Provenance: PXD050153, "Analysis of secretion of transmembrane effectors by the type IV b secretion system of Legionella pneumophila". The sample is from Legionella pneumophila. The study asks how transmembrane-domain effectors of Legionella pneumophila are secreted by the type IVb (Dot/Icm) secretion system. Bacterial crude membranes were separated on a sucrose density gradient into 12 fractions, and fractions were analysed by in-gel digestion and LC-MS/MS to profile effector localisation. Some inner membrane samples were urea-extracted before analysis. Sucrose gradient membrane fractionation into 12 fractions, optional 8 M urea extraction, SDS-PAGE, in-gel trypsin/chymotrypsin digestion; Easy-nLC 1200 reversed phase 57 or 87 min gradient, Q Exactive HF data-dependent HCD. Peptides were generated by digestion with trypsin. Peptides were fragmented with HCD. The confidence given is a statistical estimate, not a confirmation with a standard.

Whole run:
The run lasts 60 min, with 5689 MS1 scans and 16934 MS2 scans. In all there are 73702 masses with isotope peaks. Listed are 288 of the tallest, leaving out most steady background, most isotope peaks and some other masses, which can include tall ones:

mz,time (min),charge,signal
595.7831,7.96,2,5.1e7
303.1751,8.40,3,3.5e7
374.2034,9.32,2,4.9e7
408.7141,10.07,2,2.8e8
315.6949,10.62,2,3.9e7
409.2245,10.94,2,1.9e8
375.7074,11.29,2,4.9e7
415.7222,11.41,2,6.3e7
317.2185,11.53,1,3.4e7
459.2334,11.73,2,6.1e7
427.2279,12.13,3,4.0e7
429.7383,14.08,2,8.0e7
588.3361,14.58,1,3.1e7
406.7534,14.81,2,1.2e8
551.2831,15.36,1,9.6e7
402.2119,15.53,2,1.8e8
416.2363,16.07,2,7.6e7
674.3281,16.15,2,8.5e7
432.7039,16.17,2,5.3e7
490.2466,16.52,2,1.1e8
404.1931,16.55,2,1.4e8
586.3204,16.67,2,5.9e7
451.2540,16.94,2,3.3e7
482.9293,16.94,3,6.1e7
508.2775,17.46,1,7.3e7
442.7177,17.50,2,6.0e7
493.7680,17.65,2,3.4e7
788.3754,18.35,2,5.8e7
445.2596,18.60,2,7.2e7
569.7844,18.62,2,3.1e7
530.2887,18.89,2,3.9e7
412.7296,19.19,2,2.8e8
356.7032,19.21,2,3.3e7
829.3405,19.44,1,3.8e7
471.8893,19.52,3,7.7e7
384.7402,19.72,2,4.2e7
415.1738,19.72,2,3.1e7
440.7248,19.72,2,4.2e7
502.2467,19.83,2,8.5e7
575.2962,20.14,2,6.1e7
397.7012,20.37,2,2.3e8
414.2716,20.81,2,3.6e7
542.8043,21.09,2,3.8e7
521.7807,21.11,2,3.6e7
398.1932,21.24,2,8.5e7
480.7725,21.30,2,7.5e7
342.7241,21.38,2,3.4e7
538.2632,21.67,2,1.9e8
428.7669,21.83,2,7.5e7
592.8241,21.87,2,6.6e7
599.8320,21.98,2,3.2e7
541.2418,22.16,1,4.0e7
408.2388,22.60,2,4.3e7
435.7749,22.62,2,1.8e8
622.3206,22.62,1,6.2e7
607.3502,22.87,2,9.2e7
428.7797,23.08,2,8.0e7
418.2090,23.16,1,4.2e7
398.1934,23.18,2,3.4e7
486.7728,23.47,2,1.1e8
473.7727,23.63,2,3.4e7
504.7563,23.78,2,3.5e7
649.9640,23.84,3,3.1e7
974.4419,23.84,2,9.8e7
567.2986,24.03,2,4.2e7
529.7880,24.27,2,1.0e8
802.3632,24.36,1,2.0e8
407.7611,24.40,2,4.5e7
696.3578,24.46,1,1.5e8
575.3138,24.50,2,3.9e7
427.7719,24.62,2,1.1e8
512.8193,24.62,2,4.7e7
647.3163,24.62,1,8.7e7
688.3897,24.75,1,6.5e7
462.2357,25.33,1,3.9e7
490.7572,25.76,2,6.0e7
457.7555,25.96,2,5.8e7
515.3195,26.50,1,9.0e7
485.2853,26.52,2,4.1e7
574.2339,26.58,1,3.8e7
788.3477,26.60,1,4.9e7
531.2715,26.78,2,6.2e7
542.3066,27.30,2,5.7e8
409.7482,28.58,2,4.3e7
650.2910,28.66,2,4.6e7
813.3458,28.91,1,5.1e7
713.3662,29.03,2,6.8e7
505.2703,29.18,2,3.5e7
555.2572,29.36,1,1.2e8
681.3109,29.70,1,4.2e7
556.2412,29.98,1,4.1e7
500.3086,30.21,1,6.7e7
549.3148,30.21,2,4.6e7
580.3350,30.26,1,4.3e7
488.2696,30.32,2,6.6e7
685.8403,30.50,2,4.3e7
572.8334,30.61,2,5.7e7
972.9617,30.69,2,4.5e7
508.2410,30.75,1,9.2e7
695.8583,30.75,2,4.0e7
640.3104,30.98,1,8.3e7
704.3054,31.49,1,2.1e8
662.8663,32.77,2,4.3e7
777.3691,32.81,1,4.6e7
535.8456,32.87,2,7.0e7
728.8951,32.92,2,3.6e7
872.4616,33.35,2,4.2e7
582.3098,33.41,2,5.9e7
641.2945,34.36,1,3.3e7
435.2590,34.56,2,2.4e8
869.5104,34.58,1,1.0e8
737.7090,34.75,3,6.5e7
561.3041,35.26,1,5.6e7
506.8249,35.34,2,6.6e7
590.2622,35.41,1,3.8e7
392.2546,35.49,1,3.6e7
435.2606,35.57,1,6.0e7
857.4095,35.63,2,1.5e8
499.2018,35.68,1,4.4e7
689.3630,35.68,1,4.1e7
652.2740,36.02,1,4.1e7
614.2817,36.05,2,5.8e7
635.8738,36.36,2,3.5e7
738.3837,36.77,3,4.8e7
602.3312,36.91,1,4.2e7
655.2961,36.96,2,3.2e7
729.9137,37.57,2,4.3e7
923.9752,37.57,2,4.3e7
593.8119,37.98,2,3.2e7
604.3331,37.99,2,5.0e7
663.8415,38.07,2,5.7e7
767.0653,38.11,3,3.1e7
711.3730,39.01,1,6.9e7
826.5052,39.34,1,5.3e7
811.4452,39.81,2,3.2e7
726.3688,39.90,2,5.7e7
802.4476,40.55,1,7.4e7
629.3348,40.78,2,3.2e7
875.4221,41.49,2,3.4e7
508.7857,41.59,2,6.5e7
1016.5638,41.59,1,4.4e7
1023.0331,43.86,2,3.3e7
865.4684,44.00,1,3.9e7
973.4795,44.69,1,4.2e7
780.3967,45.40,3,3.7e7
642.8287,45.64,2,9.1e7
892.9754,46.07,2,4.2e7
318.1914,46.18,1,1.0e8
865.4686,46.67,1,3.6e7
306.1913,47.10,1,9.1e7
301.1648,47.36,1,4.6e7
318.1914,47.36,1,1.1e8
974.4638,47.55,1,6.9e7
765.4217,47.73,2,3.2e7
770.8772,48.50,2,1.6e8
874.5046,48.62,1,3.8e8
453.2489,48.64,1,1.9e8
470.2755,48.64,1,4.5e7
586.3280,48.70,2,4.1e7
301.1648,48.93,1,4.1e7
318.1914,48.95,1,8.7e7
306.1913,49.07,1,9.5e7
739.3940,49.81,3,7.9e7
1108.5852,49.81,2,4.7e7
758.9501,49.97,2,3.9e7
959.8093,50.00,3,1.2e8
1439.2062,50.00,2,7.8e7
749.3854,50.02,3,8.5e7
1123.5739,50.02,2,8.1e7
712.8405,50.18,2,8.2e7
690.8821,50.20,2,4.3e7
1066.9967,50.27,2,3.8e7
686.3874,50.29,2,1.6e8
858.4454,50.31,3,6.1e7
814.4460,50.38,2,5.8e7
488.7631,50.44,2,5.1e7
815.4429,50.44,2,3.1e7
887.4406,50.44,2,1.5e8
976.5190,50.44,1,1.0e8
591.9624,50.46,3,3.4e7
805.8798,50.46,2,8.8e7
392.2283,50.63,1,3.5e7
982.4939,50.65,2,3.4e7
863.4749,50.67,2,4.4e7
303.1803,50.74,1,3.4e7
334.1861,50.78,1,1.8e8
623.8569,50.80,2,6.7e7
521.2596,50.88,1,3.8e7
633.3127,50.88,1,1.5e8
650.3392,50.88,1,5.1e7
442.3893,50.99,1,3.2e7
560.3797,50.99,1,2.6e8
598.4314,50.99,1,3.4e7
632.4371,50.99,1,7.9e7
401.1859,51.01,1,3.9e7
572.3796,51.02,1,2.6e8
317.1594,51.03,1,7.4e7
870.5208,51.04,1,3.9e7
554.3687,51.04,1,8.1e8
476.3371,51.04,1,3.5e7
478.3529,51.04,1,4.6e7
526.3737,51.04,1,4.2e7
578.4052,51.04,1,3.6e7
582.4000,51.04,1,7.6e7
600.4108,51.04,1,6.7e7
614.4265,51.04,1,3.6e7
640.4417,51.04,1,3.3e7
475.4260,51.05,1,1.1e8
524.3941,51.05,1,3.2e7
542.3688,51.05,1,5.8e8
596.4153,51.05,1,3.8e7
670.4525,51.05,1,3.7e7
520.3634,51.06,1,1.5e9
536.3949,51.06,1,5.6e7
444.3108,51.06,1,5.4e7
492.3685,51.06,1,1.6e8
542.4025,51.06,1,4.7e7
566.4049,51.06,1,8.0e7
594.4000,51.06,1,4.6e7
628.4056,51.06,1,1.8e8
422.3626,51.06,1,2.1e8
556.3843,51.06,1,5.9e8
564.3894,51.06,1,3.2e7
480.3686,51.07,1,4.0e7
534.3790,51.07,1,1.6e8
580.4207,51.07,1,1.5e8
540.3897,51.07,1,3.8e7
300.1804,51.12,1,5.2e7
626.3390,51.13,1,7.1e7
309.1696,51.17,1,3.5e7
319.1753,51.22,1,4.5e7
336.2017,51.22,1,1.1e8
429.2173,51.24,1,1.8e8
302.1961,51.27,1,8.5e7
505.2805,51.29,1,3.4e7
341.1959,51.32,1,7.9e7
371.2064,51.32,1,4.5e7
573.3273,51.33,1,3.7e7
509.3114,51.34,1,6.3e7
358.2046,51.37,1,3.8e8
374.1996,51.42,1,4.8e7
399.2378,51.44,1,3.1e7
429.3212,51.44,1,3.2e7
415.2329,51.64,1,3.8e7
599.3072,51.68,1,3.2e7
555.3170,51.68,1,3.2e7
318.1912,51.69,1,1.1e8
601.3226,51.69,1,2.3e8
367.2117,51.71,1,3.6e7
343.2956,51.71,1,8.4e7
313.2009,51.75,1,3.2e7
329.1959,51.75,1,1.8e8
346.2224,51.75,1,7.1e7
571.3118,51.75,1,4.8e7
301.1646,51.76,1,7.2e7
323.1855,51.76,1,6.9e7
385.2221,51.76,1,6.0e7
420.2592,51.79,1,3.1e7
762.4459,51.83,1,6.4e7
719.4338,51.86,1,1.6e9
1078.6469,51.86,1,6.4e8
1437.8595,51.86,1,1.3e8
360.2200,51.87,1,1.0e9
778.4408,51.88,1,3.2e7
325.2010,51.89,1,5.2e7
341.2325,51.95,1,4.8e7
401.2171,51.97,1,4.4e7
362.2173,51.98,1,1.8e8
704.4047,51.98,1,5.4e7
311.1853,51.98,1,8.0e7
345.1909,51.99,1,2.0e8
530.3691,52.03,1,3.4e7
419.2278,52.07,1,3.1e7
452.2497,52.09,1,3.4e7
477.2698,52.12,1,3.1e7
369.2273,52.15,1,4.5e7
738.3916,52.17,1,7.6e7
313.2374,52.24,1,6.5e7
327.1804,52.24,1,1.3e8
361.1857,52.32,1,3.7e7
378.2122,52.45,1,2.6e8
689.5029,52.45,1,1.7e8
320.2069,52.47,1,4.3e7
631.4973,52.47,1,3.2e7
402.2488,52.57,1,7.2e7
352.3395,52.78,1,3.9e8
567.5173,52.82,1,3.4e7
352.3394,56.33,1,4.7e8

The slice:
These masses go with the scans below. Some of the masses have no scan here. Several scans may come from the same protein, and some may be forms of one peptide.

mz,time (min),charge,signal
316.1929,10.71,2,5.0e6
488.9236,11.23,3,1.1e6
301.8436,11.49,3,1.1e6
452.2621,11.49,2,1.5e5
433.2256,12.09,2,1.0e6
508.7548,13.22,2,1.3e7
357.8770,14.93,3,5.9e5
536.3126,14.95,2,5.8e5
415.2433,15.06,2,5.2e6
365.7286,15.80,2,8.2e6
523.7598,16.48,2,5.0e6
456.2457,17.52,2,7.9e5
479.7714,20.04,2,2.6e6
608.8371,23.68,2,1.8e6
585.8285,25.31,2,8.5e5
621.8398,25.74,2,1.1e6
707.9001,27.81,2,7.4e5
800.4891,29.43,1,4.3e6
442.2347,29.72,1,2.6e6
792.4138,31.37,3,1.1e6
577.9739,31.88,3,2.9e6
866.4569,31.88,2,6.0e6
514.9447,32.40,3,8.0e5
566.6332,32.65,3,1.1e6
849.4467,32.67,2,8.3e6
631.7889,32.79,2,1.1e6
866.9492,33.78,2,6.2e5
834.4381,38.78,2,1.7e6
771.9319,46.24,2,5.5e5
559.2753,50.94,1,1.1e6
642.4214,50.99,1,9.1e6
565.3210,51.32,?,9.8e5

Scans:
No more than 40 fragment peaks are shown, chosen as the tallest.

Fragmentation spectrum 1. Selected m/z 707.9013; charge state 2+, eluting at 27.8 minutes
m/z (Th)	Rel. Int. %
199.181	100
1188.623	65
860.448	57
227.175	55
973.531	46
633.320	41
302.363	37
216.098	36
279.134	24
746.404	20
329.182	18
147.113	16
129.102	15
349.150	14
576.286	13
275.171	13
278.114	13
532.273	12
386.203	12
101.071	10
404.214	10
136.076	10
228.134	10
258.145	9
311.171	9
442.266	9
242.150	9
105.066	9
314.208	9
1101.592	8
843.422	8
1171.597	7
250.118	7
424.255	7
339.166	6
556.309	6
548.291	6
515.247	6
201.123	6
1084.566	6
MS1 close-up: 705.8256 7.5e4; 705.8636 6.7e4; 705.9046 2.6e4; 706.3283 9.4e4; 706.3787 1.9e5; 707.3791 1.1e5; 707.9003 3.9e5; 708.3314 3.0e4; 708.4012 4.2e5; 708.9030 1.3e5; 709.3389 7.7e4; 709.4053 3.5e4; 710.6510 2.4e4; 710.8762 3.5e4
ID: ILSQLNLTQEQK [0.99]
Protein: Uncharacterized protein (JBJ86_13300, A0A130M4J2)
Interpreted peaks:
y1: 147.113
y2: 275.171
y3: 404.214
y4: 532.273
y5: 633.320
y6: 746.404
y7: 860.448
y8: 973.531
y9: 1101.592
y10: 1188.623
b2: 227.175
b3: 314.208
b4: 442.266
y1-18: 129.102
y2-17: 258.145
y3-18: 386.203
y4-17: 515.247
y7-17: 843.422
y9-17: 1084.566
y10-17: 1171.597
b4-18: 424.255
a2: 199.181
int. LS: 201.123
int. SQ: 216.098
int. LN: 228.134
int. QL: 242.150
int. LSQ-18: 311.171
int. LSQ: 329.182
imm(Q): 101.071

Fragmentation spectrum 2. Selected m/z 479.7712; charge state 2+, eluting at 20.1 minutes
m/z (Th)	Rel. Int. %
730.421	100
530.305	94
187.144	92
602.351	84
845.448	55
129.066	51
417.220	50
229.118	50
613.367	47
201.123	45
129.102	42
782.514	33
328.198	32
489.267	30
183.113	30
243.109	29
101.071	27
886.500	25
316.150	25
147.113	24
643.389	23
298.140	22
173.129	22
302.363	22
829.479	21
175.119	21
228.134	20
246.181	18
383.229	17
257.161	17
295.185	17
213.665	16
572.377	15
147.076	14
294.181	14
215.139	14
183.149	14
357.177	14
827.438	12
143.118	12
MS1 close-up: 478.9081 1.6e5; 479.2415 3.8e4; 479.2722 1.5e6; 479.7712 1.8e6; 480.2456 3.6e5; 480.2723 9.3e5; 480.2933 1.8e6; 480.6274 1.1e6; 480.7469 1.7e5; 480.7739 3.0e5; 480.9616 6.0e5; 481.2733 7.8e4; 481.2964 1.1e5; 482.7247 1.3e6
ID: LDSLINQR [0.99]
Protein: Uncharacterized protein (JBJ86_13300, A0A130M4J2)
Interpreted peaks:
y1: 175.119
y3: 417.220
y4: 530.305
y5: 643.389
y6: 730.421
y7: 845.448
b2: 229.118
b3: 316.150
y7-18: 827.438
b3-18: 298.140
a2: 201.123
imm(Q): 101.071

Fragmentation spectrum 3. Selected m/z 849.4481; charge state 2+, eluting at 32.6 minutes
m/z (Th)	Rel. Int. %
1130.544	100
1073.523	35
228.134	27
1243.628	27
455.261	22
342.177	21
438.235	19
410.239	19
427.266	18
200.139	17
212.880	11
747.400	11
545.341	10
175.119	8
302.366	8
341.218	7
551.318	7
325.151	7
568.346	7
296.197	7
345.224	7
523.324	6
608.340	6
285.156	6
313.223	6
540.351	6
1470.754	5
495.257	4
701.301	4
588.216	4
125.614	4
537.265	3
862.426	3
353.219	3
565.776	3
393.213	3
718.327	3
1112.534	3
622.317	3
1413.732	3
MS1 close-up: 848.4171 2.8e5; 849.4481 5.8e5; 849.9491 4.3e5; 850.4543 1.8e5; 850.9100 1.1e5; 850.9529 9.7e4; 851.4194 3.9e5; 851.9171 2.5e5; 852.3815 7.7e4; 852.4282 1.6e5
ID: NLGGLIGPNDSDTVAVR [0.99]
Protein: Agglutination protein (tolC, Q5ZXA5)
Interpreted peaks:
y1: 175.119
y3: 345.224
y5: 545.341
y7: 747.400
y8: 862.426
y10: 1073.523
y10^2: 537.265
y11: 1130.544
y11^2: 565.776
y12: 1243.628
y12^2: 622.317
y14: 1413.732
y15: 1470.754
b2: 228.134
b3: 285.156
b4: 342.177
b5: 455.261
b6: 568.346
y4-17: 427.266
y11-18: 1112.534
b4-17: 325.151
b5-17: 438.235
b6-17: 551.318
b7-17: 608.340
a2: 200.139
a6: 540.351
int. LGGL: 341.218

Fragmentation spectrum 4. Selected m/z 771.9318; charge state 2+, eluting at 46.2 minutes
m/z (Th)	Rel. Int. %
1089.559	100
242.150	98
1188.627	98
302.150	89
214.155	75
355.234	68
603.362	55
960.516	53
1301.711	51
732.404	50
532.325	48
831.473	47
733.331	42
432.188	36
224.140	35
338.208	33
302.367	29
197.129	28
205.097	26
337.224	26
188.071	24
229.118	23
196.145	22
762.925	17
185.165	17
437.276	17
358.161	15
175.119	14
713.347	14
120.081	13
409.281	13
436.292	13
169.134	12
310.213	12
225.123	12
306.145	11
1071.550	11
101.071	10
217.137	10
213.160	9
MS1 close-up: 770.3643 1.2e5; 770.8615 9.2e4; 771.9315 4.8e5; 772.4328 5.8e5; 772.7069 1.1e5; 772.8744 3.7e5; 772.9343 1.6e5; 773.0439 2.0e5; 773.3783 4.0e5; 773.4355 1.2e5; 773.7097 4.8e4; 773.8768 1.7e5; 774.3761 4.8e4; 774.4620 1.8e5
ID: QLIVEEVEAPLFR [0.99]
Protein: Putative Fis-like DNA-binding protein (fis_3, A0A128X5S9)
Interpreted peaks:
y1: 175.119
y4: 532.325
y5: 603.362
y6: 732.404
y7: 831.473
y8: 960.516
y9: 1089.559
y10: 1188.627
y11: 1301.711
b2: 242.150
b3: 355.234
y9-18: 1071.550
b2-18: 224.140
b2-17: 225.123
b3-18: 337.224
b3-17: 338.208
b4-18: 436.292
b4-17: 437.276
a1: 101.071
a2: 214.155
prec-18^2: 762.925
int. IV-28: 185.165
int. IV: 213.160
int. VE: 229.118
int. VEE: 358.161
imm(F): 120.081

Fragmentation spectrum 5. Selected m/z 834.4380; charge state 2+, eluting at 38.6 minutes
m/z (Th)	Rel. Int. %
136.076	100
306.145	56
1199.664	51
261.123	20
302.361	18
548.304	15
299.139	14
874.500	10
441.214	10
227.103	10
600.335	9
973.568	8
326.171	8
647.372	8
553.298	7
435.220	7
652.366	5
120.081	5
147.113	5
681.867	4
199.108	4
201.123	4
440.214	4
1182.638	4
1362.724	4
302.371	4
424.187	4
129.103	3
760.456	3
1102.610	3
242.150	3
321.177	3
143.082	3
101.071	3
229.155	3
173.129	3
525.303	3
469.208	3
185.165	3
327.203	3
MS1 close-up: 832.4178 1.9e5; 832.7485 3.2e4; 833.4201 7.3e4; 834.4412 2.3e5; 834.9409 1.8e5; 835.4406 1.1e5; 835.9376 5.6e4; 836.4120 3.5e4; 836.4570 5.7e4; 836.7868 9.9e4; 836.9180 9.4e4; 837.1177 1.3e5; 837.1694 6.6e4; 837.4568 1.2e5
ID: AAYYPEVNLVLNSSK [0.99]
Protein: Agglutination protein (tolC, Q5ZXA5)
Interpreted peaks:
y1: 147.113
y3: 321.177
y4: 435.220
y5: 548.304
y6: 647.372
y7: 760.456
y8: 874.500
y9: 973.568
y10: 1102.610
y11: 1199.664
y11^2: 600.335
y12: 1362.724
y12^2: 681.867
b2: 143.082
b3: 306.145
b4: 469.208
y1-18: 129.103
y11-17: 1182.638
a4: 441.214
int. PE-28: 199.108
int. PE: 227.103
int. YP: 261.123
int. PEV: 326.171
int. VNL: 327.203
int. YYP: 424.187
int. PEVN: 440.214
int. PEVNL: 553.298
int. PEVNLV: 652.366
imm(Y): 136.076

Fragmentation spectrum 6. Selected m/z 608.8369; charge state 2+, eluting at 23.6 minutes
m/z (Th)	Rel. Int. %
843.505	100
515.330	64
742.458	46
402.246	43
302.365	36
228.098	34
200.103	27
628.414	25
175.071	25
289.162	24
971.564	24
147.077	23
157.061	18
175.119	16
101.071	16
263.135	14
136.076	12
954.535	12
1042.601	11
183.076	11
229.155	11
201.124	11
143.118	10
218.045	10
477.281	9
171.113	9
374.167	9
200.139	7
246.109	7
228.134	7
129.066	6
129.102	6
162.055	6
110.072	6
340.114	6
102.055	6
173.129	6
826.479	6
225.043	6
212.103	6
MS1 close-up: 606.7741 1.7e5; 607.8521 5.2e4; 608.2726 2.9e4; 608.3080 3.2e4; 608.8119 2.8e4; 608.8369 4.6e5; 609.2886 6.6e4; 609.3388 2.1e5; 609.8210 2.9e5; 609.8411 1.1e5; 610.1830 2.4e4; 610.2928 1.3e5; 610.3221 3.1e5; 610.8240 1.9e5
ID: SSAQTNILLNR [0.99]
Protein: Agglutination protein (tolC, Q5ZXA5)
Interpreted peaks:
y1: 175.119
y2: 289.162
y3: 402.246
y4: 515.330
y5: 628.414
y6: 742.458
y7: 843.505
y8: 971.564
y9: 1042.601
b2: 175.071
b3: 246.109
b4: 374.167
y7-17: 826.479
y8-17: 954.535
y8-18^2: 477.281
b2-18: 157.061
b3-18: 228.098
a2: 147.077
int. AQ: 200.103
int. NI-28: 200.139
int. NI: 228.134
imm(Q): 101.071

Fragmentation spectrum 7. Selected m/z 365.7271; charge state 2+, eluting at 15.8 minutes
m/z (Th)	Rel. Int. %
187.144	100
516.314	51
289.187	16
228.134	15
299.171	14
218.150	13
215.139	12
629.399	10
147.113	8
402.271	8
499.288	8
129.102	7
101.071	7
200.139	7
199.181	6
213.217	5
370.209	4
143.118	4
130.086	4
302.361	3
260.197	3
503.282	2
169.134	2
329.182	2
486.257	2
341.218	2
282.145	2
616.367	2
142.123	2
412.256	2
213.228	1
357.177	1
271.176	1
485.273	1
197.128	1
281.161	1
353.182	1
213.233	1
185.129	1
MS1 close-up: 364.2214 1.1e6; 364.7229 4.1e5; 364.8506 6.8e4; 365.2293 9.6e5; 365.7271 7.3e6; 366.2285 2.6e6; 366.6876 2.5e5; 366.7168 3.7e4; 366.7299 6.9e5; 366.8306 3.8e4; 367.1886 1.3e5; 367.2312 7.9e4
ID: TLNLAAK [0.99]
Protein: Large ribosomal subunit protein uL10 (rplJ, Q5ZYQ2)
Interpreted peaks:
y1: 147.113
y2: 218.150
y3: 289.187
y4: 402.271
y5: 516.314
y6: 629.399
b2: 215.139
b3: 329.182
y1-18: 129.102
y1-17: 130.086
y2-18: 200.139
y3-18: 271.176
y5-17: 499.288
b2-18: 197.128
a2: 187.144
int. LA: 185.129
int. LN: 228.134
int. NLA: 299.171
int. LNL: 341.218
int. NLAA: 370.209
int. LNLA: 412.256

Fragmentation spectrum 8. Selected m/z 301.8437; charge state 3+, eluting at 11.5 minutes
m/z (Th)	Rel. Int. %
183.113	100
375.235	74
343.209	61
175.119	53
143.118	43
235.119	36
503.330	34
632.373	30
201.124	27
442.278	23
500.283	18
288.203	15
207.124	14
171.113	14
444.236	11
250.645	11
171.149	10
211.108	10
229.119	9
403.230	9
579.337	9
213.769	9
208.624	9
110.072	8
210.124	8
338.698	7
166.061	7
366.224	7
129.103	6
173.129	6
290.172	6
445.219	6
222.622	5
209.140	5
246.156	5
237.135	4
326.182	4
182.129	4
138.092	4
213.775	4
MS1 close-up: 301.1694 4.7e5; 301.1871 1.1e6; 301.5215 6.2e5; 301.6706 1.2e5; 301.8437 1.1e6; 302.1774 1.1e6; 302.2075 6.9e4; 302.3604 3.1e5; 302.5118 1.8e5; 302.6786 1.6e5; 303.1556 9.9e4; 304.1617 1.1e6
ID: QVPHVPAR [0.99]
Protein: Agglutination protein (tolC, Q5ZXA5)
Interpreted peaks:
y1: 175.119
y2: 246.156
y3: 343.209
y4: 442.278
y5: 579.337
y5^2: 290.172
y6^2: 338.698
y3-17: 326.182
b2-18: 210.124
b2-17: 211.108
b4-18: 444.236
b4-17: 445.219
b4-18^2: 222.622
imm(H): 110.072

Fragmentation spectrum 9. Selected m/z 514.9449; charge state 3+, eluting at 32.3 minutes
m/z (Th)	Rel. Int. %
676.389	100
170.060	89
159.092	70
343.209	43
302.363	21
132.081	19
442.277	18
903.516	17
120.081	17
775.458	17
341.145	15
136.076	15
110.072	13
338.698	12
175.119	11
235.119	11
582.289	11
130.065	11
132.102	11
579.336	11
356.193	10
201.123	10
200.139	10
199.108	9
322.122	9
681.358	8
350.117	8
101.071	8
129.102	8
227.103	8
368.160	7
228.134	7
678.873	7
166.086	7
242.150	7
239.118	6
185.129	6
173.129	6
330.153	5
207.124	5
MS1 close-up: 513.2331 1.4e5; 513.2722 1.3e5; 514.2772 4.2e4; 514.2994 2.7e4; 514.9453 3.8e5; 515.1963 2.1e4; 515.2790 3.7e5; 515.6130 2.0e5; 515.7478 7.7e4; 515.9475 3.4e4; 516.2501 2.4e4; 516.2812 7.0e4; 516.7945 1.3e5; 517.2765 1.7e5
Against scan 8, the neutral mass is about 639.30 Da heavier. Shared peaks include that scan's y1, y3, y4, y5 and y6^2.
ID: WPENLQVPHVPAR [0.99]
Protein: Agglutination protein (tolC, Q5ZXA5)
Interpreted peaks:
y1: 175.119
y3: 343.209
y4: 442.277
y5: 579.336
y6: 676.389
y6^2: 338.698
y7: 775.458
y8: 903.516
y12^2: 678.873
int. PE-28: 199.108
int. NL-28: 200.139
int. PH-28: 207.124
int. PE: 227.103
int. NL: 228.134
int. PH: 235.119
int. LQ: 242.150
int. PEN: 341.145
int. NLQ: 356.193
int. PENLQ: 582.289
int. PENLQV: 681.358
imm(Q): 101.071
imm(H): 110.072
imm(W): 159.092

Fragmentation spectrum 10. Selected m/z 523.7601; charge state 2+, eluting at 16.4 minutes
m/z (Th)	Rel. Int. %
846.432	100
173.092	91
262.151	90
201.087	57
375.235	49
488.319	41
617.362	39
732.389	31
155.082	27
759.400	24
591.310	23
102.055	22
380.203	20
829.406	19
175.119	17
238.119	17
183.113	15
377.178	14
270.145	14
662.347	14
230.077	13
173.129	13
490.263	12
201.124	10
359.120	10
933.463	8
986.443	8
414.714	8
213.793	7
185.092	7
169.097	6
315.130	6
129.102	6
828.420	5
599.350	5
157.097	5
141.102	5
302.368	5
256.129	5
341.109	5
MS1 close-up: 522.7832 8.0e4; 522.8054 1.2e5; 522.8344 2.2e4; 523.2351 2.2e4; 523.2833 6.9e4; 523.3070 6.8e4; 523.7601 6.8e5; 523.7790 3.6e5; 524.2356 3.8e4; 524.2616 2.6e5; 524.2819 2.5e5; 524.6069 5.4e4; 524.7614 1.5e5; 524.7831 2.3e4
ID: AENDEILSR [0.99]
Protein: Agglutination protein (tolC, Q5ZXA5)
Interpreted peaks:
y1: 175.119
y2: 262.151
y3: 375.235
y4: 488.319
y5: 617.362
y6: 732.389
y7: 846.432
b2: 201.087
b3: 315.130
y5-18: 599.350
y7-18: 828.420
y7-17: 829.406
y7-18^2: 414.714
a2: 173.092
int. LS-28: 173.129
int. LS-18: 183.113
int. LS: 201.124
int. ND: 230.077
int. END-18: 341.109
int. END: 359.120
imm(E): 102.055

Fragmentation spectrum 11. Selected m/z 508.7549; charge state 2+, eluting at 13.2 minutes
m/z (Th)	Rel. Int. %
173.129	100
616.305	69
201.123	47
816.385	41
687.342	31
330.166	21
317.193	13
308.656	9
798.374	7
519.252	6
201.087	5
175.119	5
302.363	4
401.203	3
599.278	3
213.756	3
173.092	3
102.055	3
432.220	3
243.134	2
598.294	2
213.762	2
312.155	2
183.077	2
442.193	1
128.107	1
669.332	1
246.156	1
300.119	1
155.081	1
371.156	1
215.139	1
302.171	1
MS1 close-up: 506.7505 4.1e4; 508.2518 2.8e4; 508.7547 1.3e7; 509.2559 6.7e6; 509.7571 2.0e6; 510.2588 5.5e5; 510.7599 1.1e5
ID: SLEAPSDAAR [0.99]
Protein: Large ribosomal subunit protein uL10 (rplJ, Q5ZYQ2)
Interpreted peaks:
y1: 175.119
y2: 246.156
y3: 317.193
y4: 432.220
y5: 519.252
y6: 616.305
y6^2: 308.656
y7: 687.342
y8: 816.385
b2: 201.123
b3: 330.166
b4: 401.203
y6-18: 598.294
y6-17: 599.278
y7-18: 669.332
y8-18: 798.374
b3-18: 312.155
a2: 173.129
a3: 302.171
int. EA-28: 173.092
int. EA-18: 183.077
int. EA: 201.087
int. LE-28: 215.139
int. LE: 243.134
int. PSD: 300.119
int. APSD: 371.156
int. PSDAA: 442.193
imm(E): 102.055

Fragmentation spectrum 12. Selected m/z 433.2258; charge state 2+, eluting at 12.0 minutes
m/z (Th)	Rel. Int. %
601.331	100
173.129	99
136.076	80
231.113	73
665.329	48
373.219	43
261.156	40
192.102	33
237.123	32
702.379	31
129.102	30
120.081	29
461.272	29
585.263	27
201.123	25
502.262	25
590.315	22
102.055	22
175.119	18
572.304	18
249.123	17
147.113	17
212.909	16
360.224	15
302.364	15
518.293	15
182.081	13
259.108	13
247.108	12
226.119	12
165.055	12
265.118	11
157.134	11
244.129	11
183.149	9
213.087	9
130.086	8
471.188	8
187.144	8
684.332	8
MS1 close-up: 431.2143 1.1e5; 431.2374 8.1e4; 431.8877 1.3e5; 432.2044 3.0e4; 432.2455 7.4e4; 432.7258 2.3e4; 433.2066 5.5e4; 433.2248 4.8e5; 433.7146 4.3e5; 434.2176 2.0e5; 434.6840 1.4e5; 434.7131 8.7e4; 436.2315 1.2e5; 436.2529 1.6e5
ID: TVM[Oxidation]ELTR [0.95]
Protein: Putative Fis-like DNA-binding protein (fis_3, A0A128X5S9)
Interpreted peaks:
y1: 175.119
y4: 518.293
y5: 665.329
b2: 201.123
y5-64: 601.331
a2: 173.129
imm(E): 102.055

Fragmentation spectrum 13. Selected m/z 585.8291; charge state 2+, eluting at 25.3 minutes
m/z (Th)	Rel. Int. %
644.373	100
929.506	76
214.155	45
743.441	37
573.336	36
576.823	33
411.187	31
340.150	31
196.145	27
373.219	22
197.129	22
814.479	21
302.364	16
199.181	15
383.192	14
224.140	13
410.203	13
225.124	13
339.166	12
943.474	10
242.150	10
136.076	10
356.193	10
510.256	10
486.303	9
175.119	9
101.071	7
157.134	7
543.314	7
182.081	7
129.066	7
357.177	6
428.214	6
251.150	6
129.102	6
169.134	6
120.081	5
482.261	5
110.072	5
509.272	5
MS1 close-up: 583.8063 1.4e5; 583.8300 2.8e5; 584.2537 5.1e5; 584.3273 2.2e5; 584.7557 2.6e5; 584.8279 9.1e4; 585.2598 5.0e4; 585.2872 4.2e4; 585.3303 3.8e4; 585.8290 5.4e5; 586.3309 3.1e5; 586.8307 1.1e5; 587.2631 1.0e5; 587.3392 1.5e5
ID: QIDAVASLPTR [0.99]
Protein: Large ribosomal subunit protein uL10 (rplJ, Q5ZYQ2)
Interpreted peaks:
y1: 175.119
y3: 373.219
y4: 486.303
y5: 573.336
y6: 644.373
y7: 743.441
y8: 814.479
y9: 929.506
b2: 242.150
b3: 357.177
b4: 428.214
y3-17: 356.193
b2-18: 224.140
b2-17: 225.124
b3-18: 339.166
b3-17: 340.150
b4-18: 410.203
b4-17: 411.187
b5-18: 509.272
b5-17: 510.256
a1: 101.071
a2: 214.155
prec-18^2: 576.823

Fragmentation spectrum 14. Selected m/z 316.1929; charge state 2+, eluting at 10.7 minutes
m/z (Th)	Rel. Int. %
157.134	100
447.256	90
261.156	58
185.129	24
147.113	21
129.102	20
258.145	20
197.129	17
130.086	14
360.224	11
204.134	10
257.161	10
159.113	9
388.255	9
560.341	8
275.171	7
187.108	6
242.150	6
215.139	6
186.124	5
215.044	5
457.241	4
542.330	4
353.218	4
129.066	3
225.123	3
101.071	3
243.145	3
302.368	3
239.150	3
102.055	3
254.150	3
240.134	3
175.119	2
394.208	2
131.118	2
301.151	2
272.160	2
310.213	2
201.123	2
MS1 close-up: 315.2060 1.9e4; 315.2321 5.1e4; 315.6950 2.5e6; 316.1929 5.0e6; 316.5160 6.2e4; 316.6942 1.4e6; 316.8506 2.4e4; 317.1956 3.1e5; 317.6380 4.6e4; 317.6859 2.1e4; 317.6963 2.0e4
ID: ALSVGGK [0.99]
Protein: Large ribosomal subunit protein uL10 (rplJ, Q5ZYQ2)
Interpreted peaks:
y1: 147.113
y2: 204.134
y3: 261.156
y4: 360.224
y5: 447.256
y6: 560.341
b2: 185.129
b3: 272.160
y1-18: 129.102
y1-17: 130.086
y2-18: 186.124
y2-17: 187.108
y3-18: 243.145
y6-18: 542.330
b3-18: 254.150
b4-18: 353.218
a2: 157.134
int. LS: 201.123
int. SVGG: 301.151

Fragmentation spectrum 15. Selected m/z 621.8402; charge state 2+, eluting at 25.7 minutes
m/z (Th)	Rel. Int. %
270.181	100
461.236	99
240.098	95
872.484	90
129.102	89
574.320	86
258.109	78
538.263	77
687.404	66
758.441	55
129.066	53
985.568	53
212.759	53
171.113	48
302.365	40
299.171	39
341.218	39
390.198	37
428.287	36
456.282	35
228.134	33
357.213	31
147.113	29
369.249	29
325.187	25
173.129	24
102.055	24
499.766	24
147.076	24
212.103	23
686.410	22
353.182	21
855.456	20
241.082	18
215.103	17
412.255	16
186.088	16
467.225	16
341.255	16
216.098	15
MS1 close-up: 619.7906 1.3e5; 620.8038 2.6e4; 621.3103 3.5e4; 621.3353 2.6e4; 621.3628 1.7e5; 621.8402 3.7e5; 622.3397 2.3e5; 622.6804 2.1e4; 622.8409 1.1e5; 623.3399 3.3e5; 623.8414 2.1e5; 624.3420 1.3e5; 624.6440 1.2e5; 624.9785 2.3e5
ID: EQINALIANEK [0.99]
Protein: Uncharacterized protein (JBJ86_13300, A0A130M4J2)
Interpreted peaks:
y1: 147.113
y3: 390.198
y4: 461.236
y5: 574.320
y6: 687.404
y7: 758.441
y8: 872.484
y9: 985.568
b2: 258.109
y1-18: 129.102
y8-17: 855.456
b2-18: 240.098
b2-17: 241.082
b3-18: 353.182
b4-18: 467.225
b5-18: 538.263
a1: 102.055
int. NA: 186.088
int. IN: 228.134
int. INA: 299.171
int. ALIA: 369.249
int. INAL: 412.255

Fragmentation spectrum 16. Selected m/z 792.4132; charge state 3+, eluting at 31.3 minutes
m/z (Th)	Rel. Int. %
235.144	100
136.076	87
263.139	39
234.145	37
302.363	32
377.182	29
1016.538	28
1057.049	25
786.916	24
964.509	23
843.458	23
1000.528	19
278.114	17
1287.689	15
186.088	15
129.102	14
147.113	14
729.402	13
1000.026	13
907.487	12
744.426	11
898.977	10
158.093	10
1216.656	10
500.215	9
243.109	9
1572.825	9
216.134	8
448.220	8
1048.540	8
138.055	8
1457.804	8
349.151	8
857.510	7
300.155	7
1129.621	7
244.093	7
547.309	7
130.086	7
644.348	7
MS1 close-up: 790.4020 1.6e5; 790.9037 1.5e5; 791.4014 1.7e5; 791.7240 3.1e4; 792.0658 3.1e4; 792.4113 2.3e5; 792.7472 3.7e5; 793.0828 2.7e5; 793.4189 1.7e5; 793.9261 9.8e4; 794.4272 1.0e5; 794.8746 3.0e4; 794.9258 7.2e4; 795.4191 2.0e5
ID: VYNANQIDAVASLPTRDEAISK [0.99]
Protein: Large ribosomal subunit protein uL10 (rplJ, Q5ZYQ2)
Interpreted peaks:
y1: 147.113
y2: 234.145
y5: 547.309
y9: 1016.538
y10: 1129.621
y11: 1216.656
y12: 1287.689
y12^2: 644.348
y14: 1457.804
y14^2: 729.402
y15: 1572.825
y15^2: 786.916
y16^2: 843.458
y17^2: 907.487
y18^2: 964.509
y19^2: 1000.026
y20^2: 1057.049
b2: 263.139
b3: 377.182
b4: 448.220
y1-18: 129.102
y1-17: 130.086
y2-18: 216.134
y17-17^2: 898.977
y20-17^2: 1048.540
a2: 235.144
int. NA-28: 158.093
int. NA: 186.088
int. NQ: 243.109
int. YN: 278.114
int. IDA: 300.155
int. YNA: 349.151
imm(Y): 136.076
y19^2 13C: 1000.528

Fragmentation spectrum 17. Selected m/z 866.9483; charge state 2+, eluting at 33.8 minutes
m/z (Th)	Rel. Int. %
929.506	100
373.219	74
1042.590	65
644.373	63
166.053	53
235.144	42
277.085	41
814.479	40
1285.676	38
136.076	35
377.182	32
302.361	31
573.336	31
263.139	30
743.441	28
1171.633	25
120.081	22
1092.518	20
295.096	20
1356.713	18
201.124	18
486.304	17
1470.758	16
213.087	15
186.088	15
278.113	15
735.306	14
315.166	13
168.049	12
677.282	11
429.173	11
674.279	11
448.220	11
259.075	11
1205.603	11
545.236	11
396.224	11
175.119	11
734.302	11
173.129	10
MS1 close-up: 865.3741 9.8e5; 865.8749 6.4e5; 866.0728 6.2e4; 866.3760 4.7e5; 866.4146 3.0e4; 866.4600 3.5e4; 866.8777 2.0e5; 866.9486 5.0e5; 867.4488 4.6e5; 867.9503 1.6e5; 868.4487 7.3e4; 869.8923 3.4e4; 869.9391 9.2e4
Relative to scan 13, the neutral mass is about 562.24 Da heavier. The peaks in common include scan 13's y1, y3, y4, y5, y6, y7, y8 and y9.
ID: VYNANQ[Deamidated]IDAVASLPTR [0.98]
Protein: Large ribosomal subunit protein uL10 (rplJ, Q5ZYQ2)
Interpreted peaks:
y1: 175.119
y3: 373.219
y4: 486.304
y5: 573.336
y6: 644.373
y7: 743.441
y8: 814.479
y9: 929.506
y10: 1042.590
y11: 1171.633
y12: 1285.676
y13: 1356.713
y14: 1470.758
b2: 263.139
b3: 377.182
b4: 448.220
b5-17: 545.236
b6-17: 674.279
a2: 235.144
int. SL-28: 173.129
int. NA: 186.088
int. SL: 201.124
int. YN: 278.113
int. NANQ[Deamidated]: 429.173
imm(Y): 136.076

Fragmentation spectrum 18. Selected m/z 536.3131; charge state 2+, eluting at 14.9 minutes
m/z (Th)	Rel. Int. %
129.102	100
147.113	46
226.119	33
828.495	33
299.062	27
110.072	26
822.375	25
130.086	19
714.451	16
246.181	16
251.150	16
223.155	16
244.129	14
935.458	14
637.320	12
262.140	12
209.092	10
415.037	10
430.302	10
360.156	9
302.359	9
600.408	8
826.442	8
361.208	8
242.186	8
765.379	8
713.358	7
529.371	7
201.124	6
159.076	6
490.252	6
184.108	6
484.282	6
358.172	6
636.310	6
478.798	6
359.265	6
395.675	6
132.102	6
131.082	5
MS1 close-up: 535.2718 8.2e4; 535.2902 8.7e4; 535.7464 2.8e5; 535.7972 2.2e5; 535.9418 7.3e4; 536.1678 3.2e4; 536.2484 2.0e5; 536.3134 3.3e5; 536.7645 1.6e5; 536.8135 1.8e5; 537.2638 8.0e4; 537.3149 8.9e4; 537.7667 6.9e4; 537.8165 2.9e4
ID: DKNNAVALVK [0.99]
Protein: Agglutination protein (tolC, Q5ZXA5)
Interpreted peaks:
y1: 147.113
y2: 246.181
y3: 359.265
y4: 430.302
y5: 529.371
y6: 600.408
y7: 714.451
y8: 828.495
y9^2: 478.798
b2: 244.129
b3: 358.172
b7: 713.358
b8: 826.442
y1-18: 129.102
y1-17: 130.086
b2-18: 226.119

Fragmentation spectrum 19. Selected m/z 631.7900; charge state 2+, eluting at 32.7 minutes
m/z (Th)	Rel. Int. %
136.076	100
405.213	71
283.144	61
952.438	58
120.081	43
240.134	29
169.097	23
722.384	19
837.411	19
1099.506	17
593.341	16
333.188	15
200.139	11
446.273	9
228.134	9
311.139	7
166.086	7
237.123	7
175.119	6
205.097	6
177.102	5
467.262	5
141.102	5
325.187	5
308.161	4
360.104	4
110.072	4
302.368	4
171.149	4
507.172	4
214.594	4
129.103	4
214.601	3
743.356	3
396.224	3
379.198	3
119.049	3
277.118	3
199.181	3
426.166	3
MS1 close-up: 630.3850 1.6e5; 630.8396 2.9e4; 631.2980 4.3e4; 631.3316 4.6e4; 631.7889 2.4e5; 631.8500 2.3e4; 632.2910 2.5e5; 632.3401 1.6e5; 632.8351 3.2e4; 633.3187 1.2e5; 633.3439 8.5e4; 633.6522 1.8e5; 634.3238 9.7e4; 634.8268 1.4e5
ID: YFDDEFIGTR [0.99]
Protein: Putative Fis-like DNA-binding protein (fis_3, A0A128X5S9)
Interpreted peaks:
y1: 175.119
y3: 333.188
y4: 446.273
y5: 593.341
y6: 722.384
y7: 837.411
y8: 952.438
y9: 1099.506
b2: 311.139
b3: 426.166
a2: 283.144
int. EF: 277.118
int. DDE: 360.104
int. FDDE: 507.172
imm(F): 120.081
imm(Y): 136.076

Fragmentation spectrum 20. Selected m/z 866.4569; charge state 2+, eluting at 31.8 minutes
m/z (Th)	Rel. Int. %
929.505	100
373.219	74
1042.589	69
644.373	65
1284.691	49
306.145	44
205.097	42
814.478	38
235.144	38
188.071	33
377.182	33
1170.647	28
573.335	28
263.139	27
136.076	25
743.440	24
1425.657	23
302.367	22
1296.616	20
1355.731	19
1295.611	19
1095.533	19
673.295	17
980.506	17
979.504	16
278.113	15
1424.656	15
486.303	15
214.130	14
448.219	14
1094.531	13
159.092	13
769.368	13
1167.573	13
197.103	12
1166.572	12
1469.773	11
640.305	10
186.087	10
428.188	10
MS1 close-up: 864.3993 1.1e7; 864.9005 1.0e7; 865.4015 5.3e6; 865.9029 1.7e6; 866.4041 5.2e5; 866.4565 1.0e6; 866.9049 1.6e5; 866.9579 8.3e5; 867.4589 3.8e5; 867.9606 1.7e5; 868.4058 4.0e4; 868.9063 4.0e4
Against scan 17, the neutral mass is about 0.98 Da lighter. Recurring here: that scan's y3, y4, y5, y6, y7, y8, y9 and y10. Shifted by that mass: scan 17's y11 to 1170.647, y12 to 1284.691, y13 to 1355.731, y14 to 1469.773.
ID: VYNANQIDAVASLPTR [0.99]
Protein: Large ribosomal subunit protein uL10 (rplJ, Q5ZYQ2)
Interpreted peaks:
y3: 373.219
y4: 486.303
y5: 573.335
y6: 644.373
y7: 743.440
y8: 814.478
y9: 929.505
y10: 1042.589
y11: 1170.647
y12: 1284.691
y13: 1355.731
y14: 1469.773
b2: 263.139
b3: 377.182
b4: 448.219
b6-17: 673.295
a2: 235.144
int. NA: 186.087
int. YN: 278.113
int. NANQ: 428.188
imm(Y): 136.076

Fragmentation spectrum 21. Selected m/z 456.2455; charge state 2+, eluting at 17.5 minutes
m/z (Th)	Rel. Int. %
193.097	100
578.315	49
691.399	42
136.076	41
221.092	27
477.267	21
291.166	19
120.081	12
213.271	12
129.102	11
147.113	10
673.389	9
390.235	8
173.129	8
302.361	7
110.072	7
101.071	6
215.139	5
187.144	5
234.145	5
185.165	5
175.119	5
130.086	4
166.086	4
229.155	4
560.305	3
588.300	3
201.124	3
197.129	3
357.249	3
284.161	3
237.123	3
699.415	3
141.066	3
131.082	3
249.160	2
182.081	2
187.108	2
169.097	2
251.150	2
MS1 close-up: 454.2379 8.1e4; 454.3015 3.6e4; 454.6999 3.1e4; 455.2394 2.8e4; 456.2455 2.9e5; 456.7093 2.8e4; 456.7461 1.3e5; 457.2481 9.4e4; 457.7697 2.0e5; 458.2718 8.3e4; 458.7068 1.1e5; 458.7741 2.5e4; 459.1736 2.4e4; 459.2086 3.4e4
ID: GYLTSVGSK [0.99]
Protein: Putative Fis-like DNA-binding protein (fis_3, A0A128X5S9)
Interpreted peaks:
y1: 147.113
y2: 234.145
y3: 291.166
y4: 390.235
y5: 477.267
y6: 578.315
y7: 691.399
b2: 221.092
y1-18: 129.102
y1-17: 130.086
y4-17^2: 187.108
y6-18: 560.305
y7-18: 673.389
a2: 193.097
int. LT-28: 187.144
int. LT-18: 197.129
int. LT: 215.139
imm(Y): 136.076

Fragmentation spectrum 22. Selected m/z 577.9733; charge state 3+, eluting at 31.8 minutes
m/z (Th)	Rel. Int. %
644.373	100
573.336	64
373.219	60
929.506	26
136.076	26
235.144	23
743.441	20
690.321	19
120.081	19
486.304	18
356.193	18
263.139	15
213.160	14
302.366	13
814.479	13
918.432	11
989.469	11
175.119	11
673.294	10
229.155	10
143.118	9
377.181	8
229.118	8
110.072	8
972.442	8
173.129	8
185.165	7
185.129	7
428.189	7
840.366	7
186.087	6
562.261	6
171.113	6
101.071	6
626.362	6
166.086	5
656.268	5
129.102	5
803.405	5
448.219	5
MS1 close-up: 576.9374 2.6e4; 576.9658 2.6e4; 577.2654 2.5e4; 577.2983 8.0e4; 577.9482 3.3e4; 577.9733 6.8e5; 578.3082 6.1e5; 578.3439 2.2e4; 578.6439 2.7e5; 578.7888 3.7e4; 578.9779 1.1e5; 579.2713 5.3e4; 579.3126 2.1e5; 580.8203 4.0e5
Same neutral mass as scan 20, in a different charge state and at about the same time. Shared peaks include scan 20's b4, y3, y4, y5, y6, y7, y8 and y9.
ID: VYNANQIDAVASLPTR [0.99]
Protein: Large ribosomal subunit protein uL10 (rplJ, Q5ZYQ2)
Interpreted peaks:
y1: 175.119
y3: 373.219
y4: 486.304
y5: 573.336
y6: 644.373
y7: 743.441
y8: 814.479
y9: 929.506
b2: 263.139
b3: 377.181
b4: 448.219
b5: 562.261
b6: 690.321
b7: 803.405
b8: 918.432
b9: 989.469
y3-17: 356.193
y6-18: 626.362
b6-17: 673.294
b9-17: 972.442
a2: 235.144
int. AV-28: 143.118
int. AV: 171.113
int. NA: 186.087
int. ID: 229.118
int. NANQ: 428.189
imm(Q): 101.071
imm(Y): 136.076

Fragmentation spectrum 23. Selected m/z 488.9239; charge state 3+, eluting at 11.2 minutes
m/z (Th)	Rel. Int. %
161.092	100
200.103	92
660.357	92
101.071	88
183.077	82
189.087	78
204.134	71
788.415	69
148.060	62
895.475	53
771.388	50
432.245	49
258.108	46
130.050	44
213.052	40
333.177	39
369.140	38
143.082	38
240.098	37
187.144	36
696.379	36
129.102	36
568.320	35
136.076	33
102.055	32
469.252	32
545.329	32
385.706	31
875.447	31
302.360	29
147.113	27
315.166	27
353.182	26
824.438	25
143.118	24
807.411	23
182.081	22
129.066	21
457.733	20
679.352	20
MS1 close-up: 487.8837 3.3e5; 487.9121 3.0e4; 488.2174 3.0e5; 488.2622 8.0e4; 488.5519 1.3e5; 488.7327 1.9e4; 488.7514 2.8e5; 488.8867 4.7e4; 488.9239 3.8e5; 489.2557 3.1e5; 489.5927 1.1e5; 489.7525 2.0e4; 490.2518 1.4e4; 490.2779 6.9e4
ID: no confident match

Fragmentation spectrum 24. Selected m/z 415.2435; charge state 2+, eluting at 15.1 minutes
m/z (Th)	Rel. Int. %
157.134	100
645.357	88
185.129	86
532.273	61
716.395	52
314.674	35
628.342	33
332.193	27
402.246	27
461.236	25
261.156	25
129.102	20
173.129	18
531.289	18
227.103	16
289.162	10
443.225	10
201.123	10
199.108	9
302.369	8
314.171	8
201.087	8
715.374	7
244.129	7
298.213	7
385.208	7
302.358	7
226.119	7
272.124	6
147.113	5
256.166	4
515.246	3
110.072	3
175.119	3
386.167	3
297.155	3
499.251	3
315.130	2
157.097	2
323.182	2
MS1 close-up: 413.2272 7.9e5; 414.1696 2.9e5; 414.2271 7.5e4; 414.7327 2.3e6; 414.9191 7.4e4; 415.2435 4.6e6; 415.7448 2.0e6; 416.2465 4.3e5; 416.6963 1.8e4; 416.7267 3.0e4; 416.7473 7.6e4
ID: LALAEANK [0.99]
Protein: Agglutination protein (tolC, Q5ZXA5)
Interpreted peaks:
y1: 147.113
y2: 261.156
y3: 332.193
y4: 461.236
y5: 532.273
y6: 645.357
y6^2: 323.182
y7: 716.395
b2: 185.129
b3: 298.213
y1-18: 129.102
y2-17: 244.129
y4-18: 443.225
y5-17: 515.246
a2: 157.134
int. AE: 201.087
int. ALA: 256.166
int. AEA: 272.124
int. LAE: 314.171
int. EAN: 315.130
int. ALAE: 385.208
int. AEAN: 386.167

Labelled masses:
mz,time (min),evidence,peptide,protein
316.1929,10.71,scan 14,ALSVGGK,rplJ
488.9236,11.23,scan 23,unlabelled,-
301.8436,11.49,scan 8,QVPHVPAR,tolC
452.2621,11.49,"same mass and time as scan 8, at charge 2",QVPHVPAR,tolC
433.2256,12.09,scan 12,TVM[Oxidation]ELTR,Putative Fis-like DNA-binding protein (A0A128X5S9)
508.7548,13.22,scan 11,SLEAPSDAAR,rplJ
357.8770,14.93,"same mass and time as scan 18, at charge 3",DKNNAVALVK,tolC
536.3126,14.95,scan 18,DKNNAVALVK,tolC
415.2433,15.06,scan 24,LALAEANK,tolC
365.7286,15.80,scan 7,TLNLAAK,rplJ
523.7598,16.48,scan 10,AENDEILSR,tolC
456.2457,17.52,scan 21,GYLTSVGSK,Putative Fis-like DNA-binding protein (A0A128X5S9)
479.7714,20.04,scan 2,LDSLINQR,Uncharacterized protein (A0A130M4J2)
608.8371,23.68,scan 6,SSAQTNILLNR,tolC
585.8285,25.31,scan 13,QIDAVASLPTR,rplJ
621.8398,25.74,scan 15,EQINALIANEK,Uncharacterized protein (A0A130M4J2)
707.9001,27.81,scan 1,ILSQLNLTQEQK,Uncharacterized protein (A0A130M4J2)
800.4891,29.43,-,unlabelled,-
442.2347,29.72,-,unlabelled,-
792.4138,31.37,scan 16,VYNANQIDAVASLPTRDEAISK,rplJ
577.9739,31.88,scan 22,VYNANQIDAVASLPTR,rplJ
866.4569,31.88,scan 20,VYNANQIDAVASLPTR,rplJ
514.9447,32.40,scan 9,WPENLQVPHVPAR,tolC
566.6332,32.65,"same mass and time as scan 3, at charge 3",NLGGLIGPNDSDTVAVR,tolC
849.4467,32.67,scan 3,NLGGLIGPNDSDTVAVR,tolC
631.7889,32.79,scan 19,YFDDEFIGTR,Putative Fis-like DNA-binding protein (A0A128X5S9)
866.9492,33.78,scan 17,VYNANQ[Deamidated]IDAVASLPTR,rplJ
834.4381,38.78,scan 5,AAYYPEVNLVLNSSK,tolC
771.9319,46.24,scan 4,QLIVEEVEAPLFR,Putative Fis-like DNA-binding protein (A0A128X5S9)
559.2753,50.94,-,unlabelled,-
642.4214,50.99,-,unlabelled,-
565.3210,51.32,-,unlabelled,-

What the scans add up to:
- Scans 1, 2 and 15: 3 peptides of Uncharacterized protein (JBJ86_13300, A0A130M4J2). These scans cover residues 42-53, 79-89 and 95-102 of its 136 residues.
- Scans 3, 5, 6, 8, 9, 10, 18 and 24: 8 peptides of Agglutination protein (tolC, Q5ZXA5). These scans cover residues 187-194, 215-227, 267-281, 284-300, 402-410, 439-449 and 507-516 of its 574 residues.
- Scans 4, 12, 19 and 21: 4 peptides of Putative Fis-like DNA-binding protein (fis_3, A0A128X5S9). These scans cover residues 25-33, 41-60 and 84-93 of its 95 residues.
- Scans 7, 11, 13, 14, 16, 17, 20 and 22: 6 peptides of Large ribosomal subunit protein uL10 (rplJ, Q5ZYQ2). These scans cover residues 2-8, 85-94 and 110-138 of its 177 residues.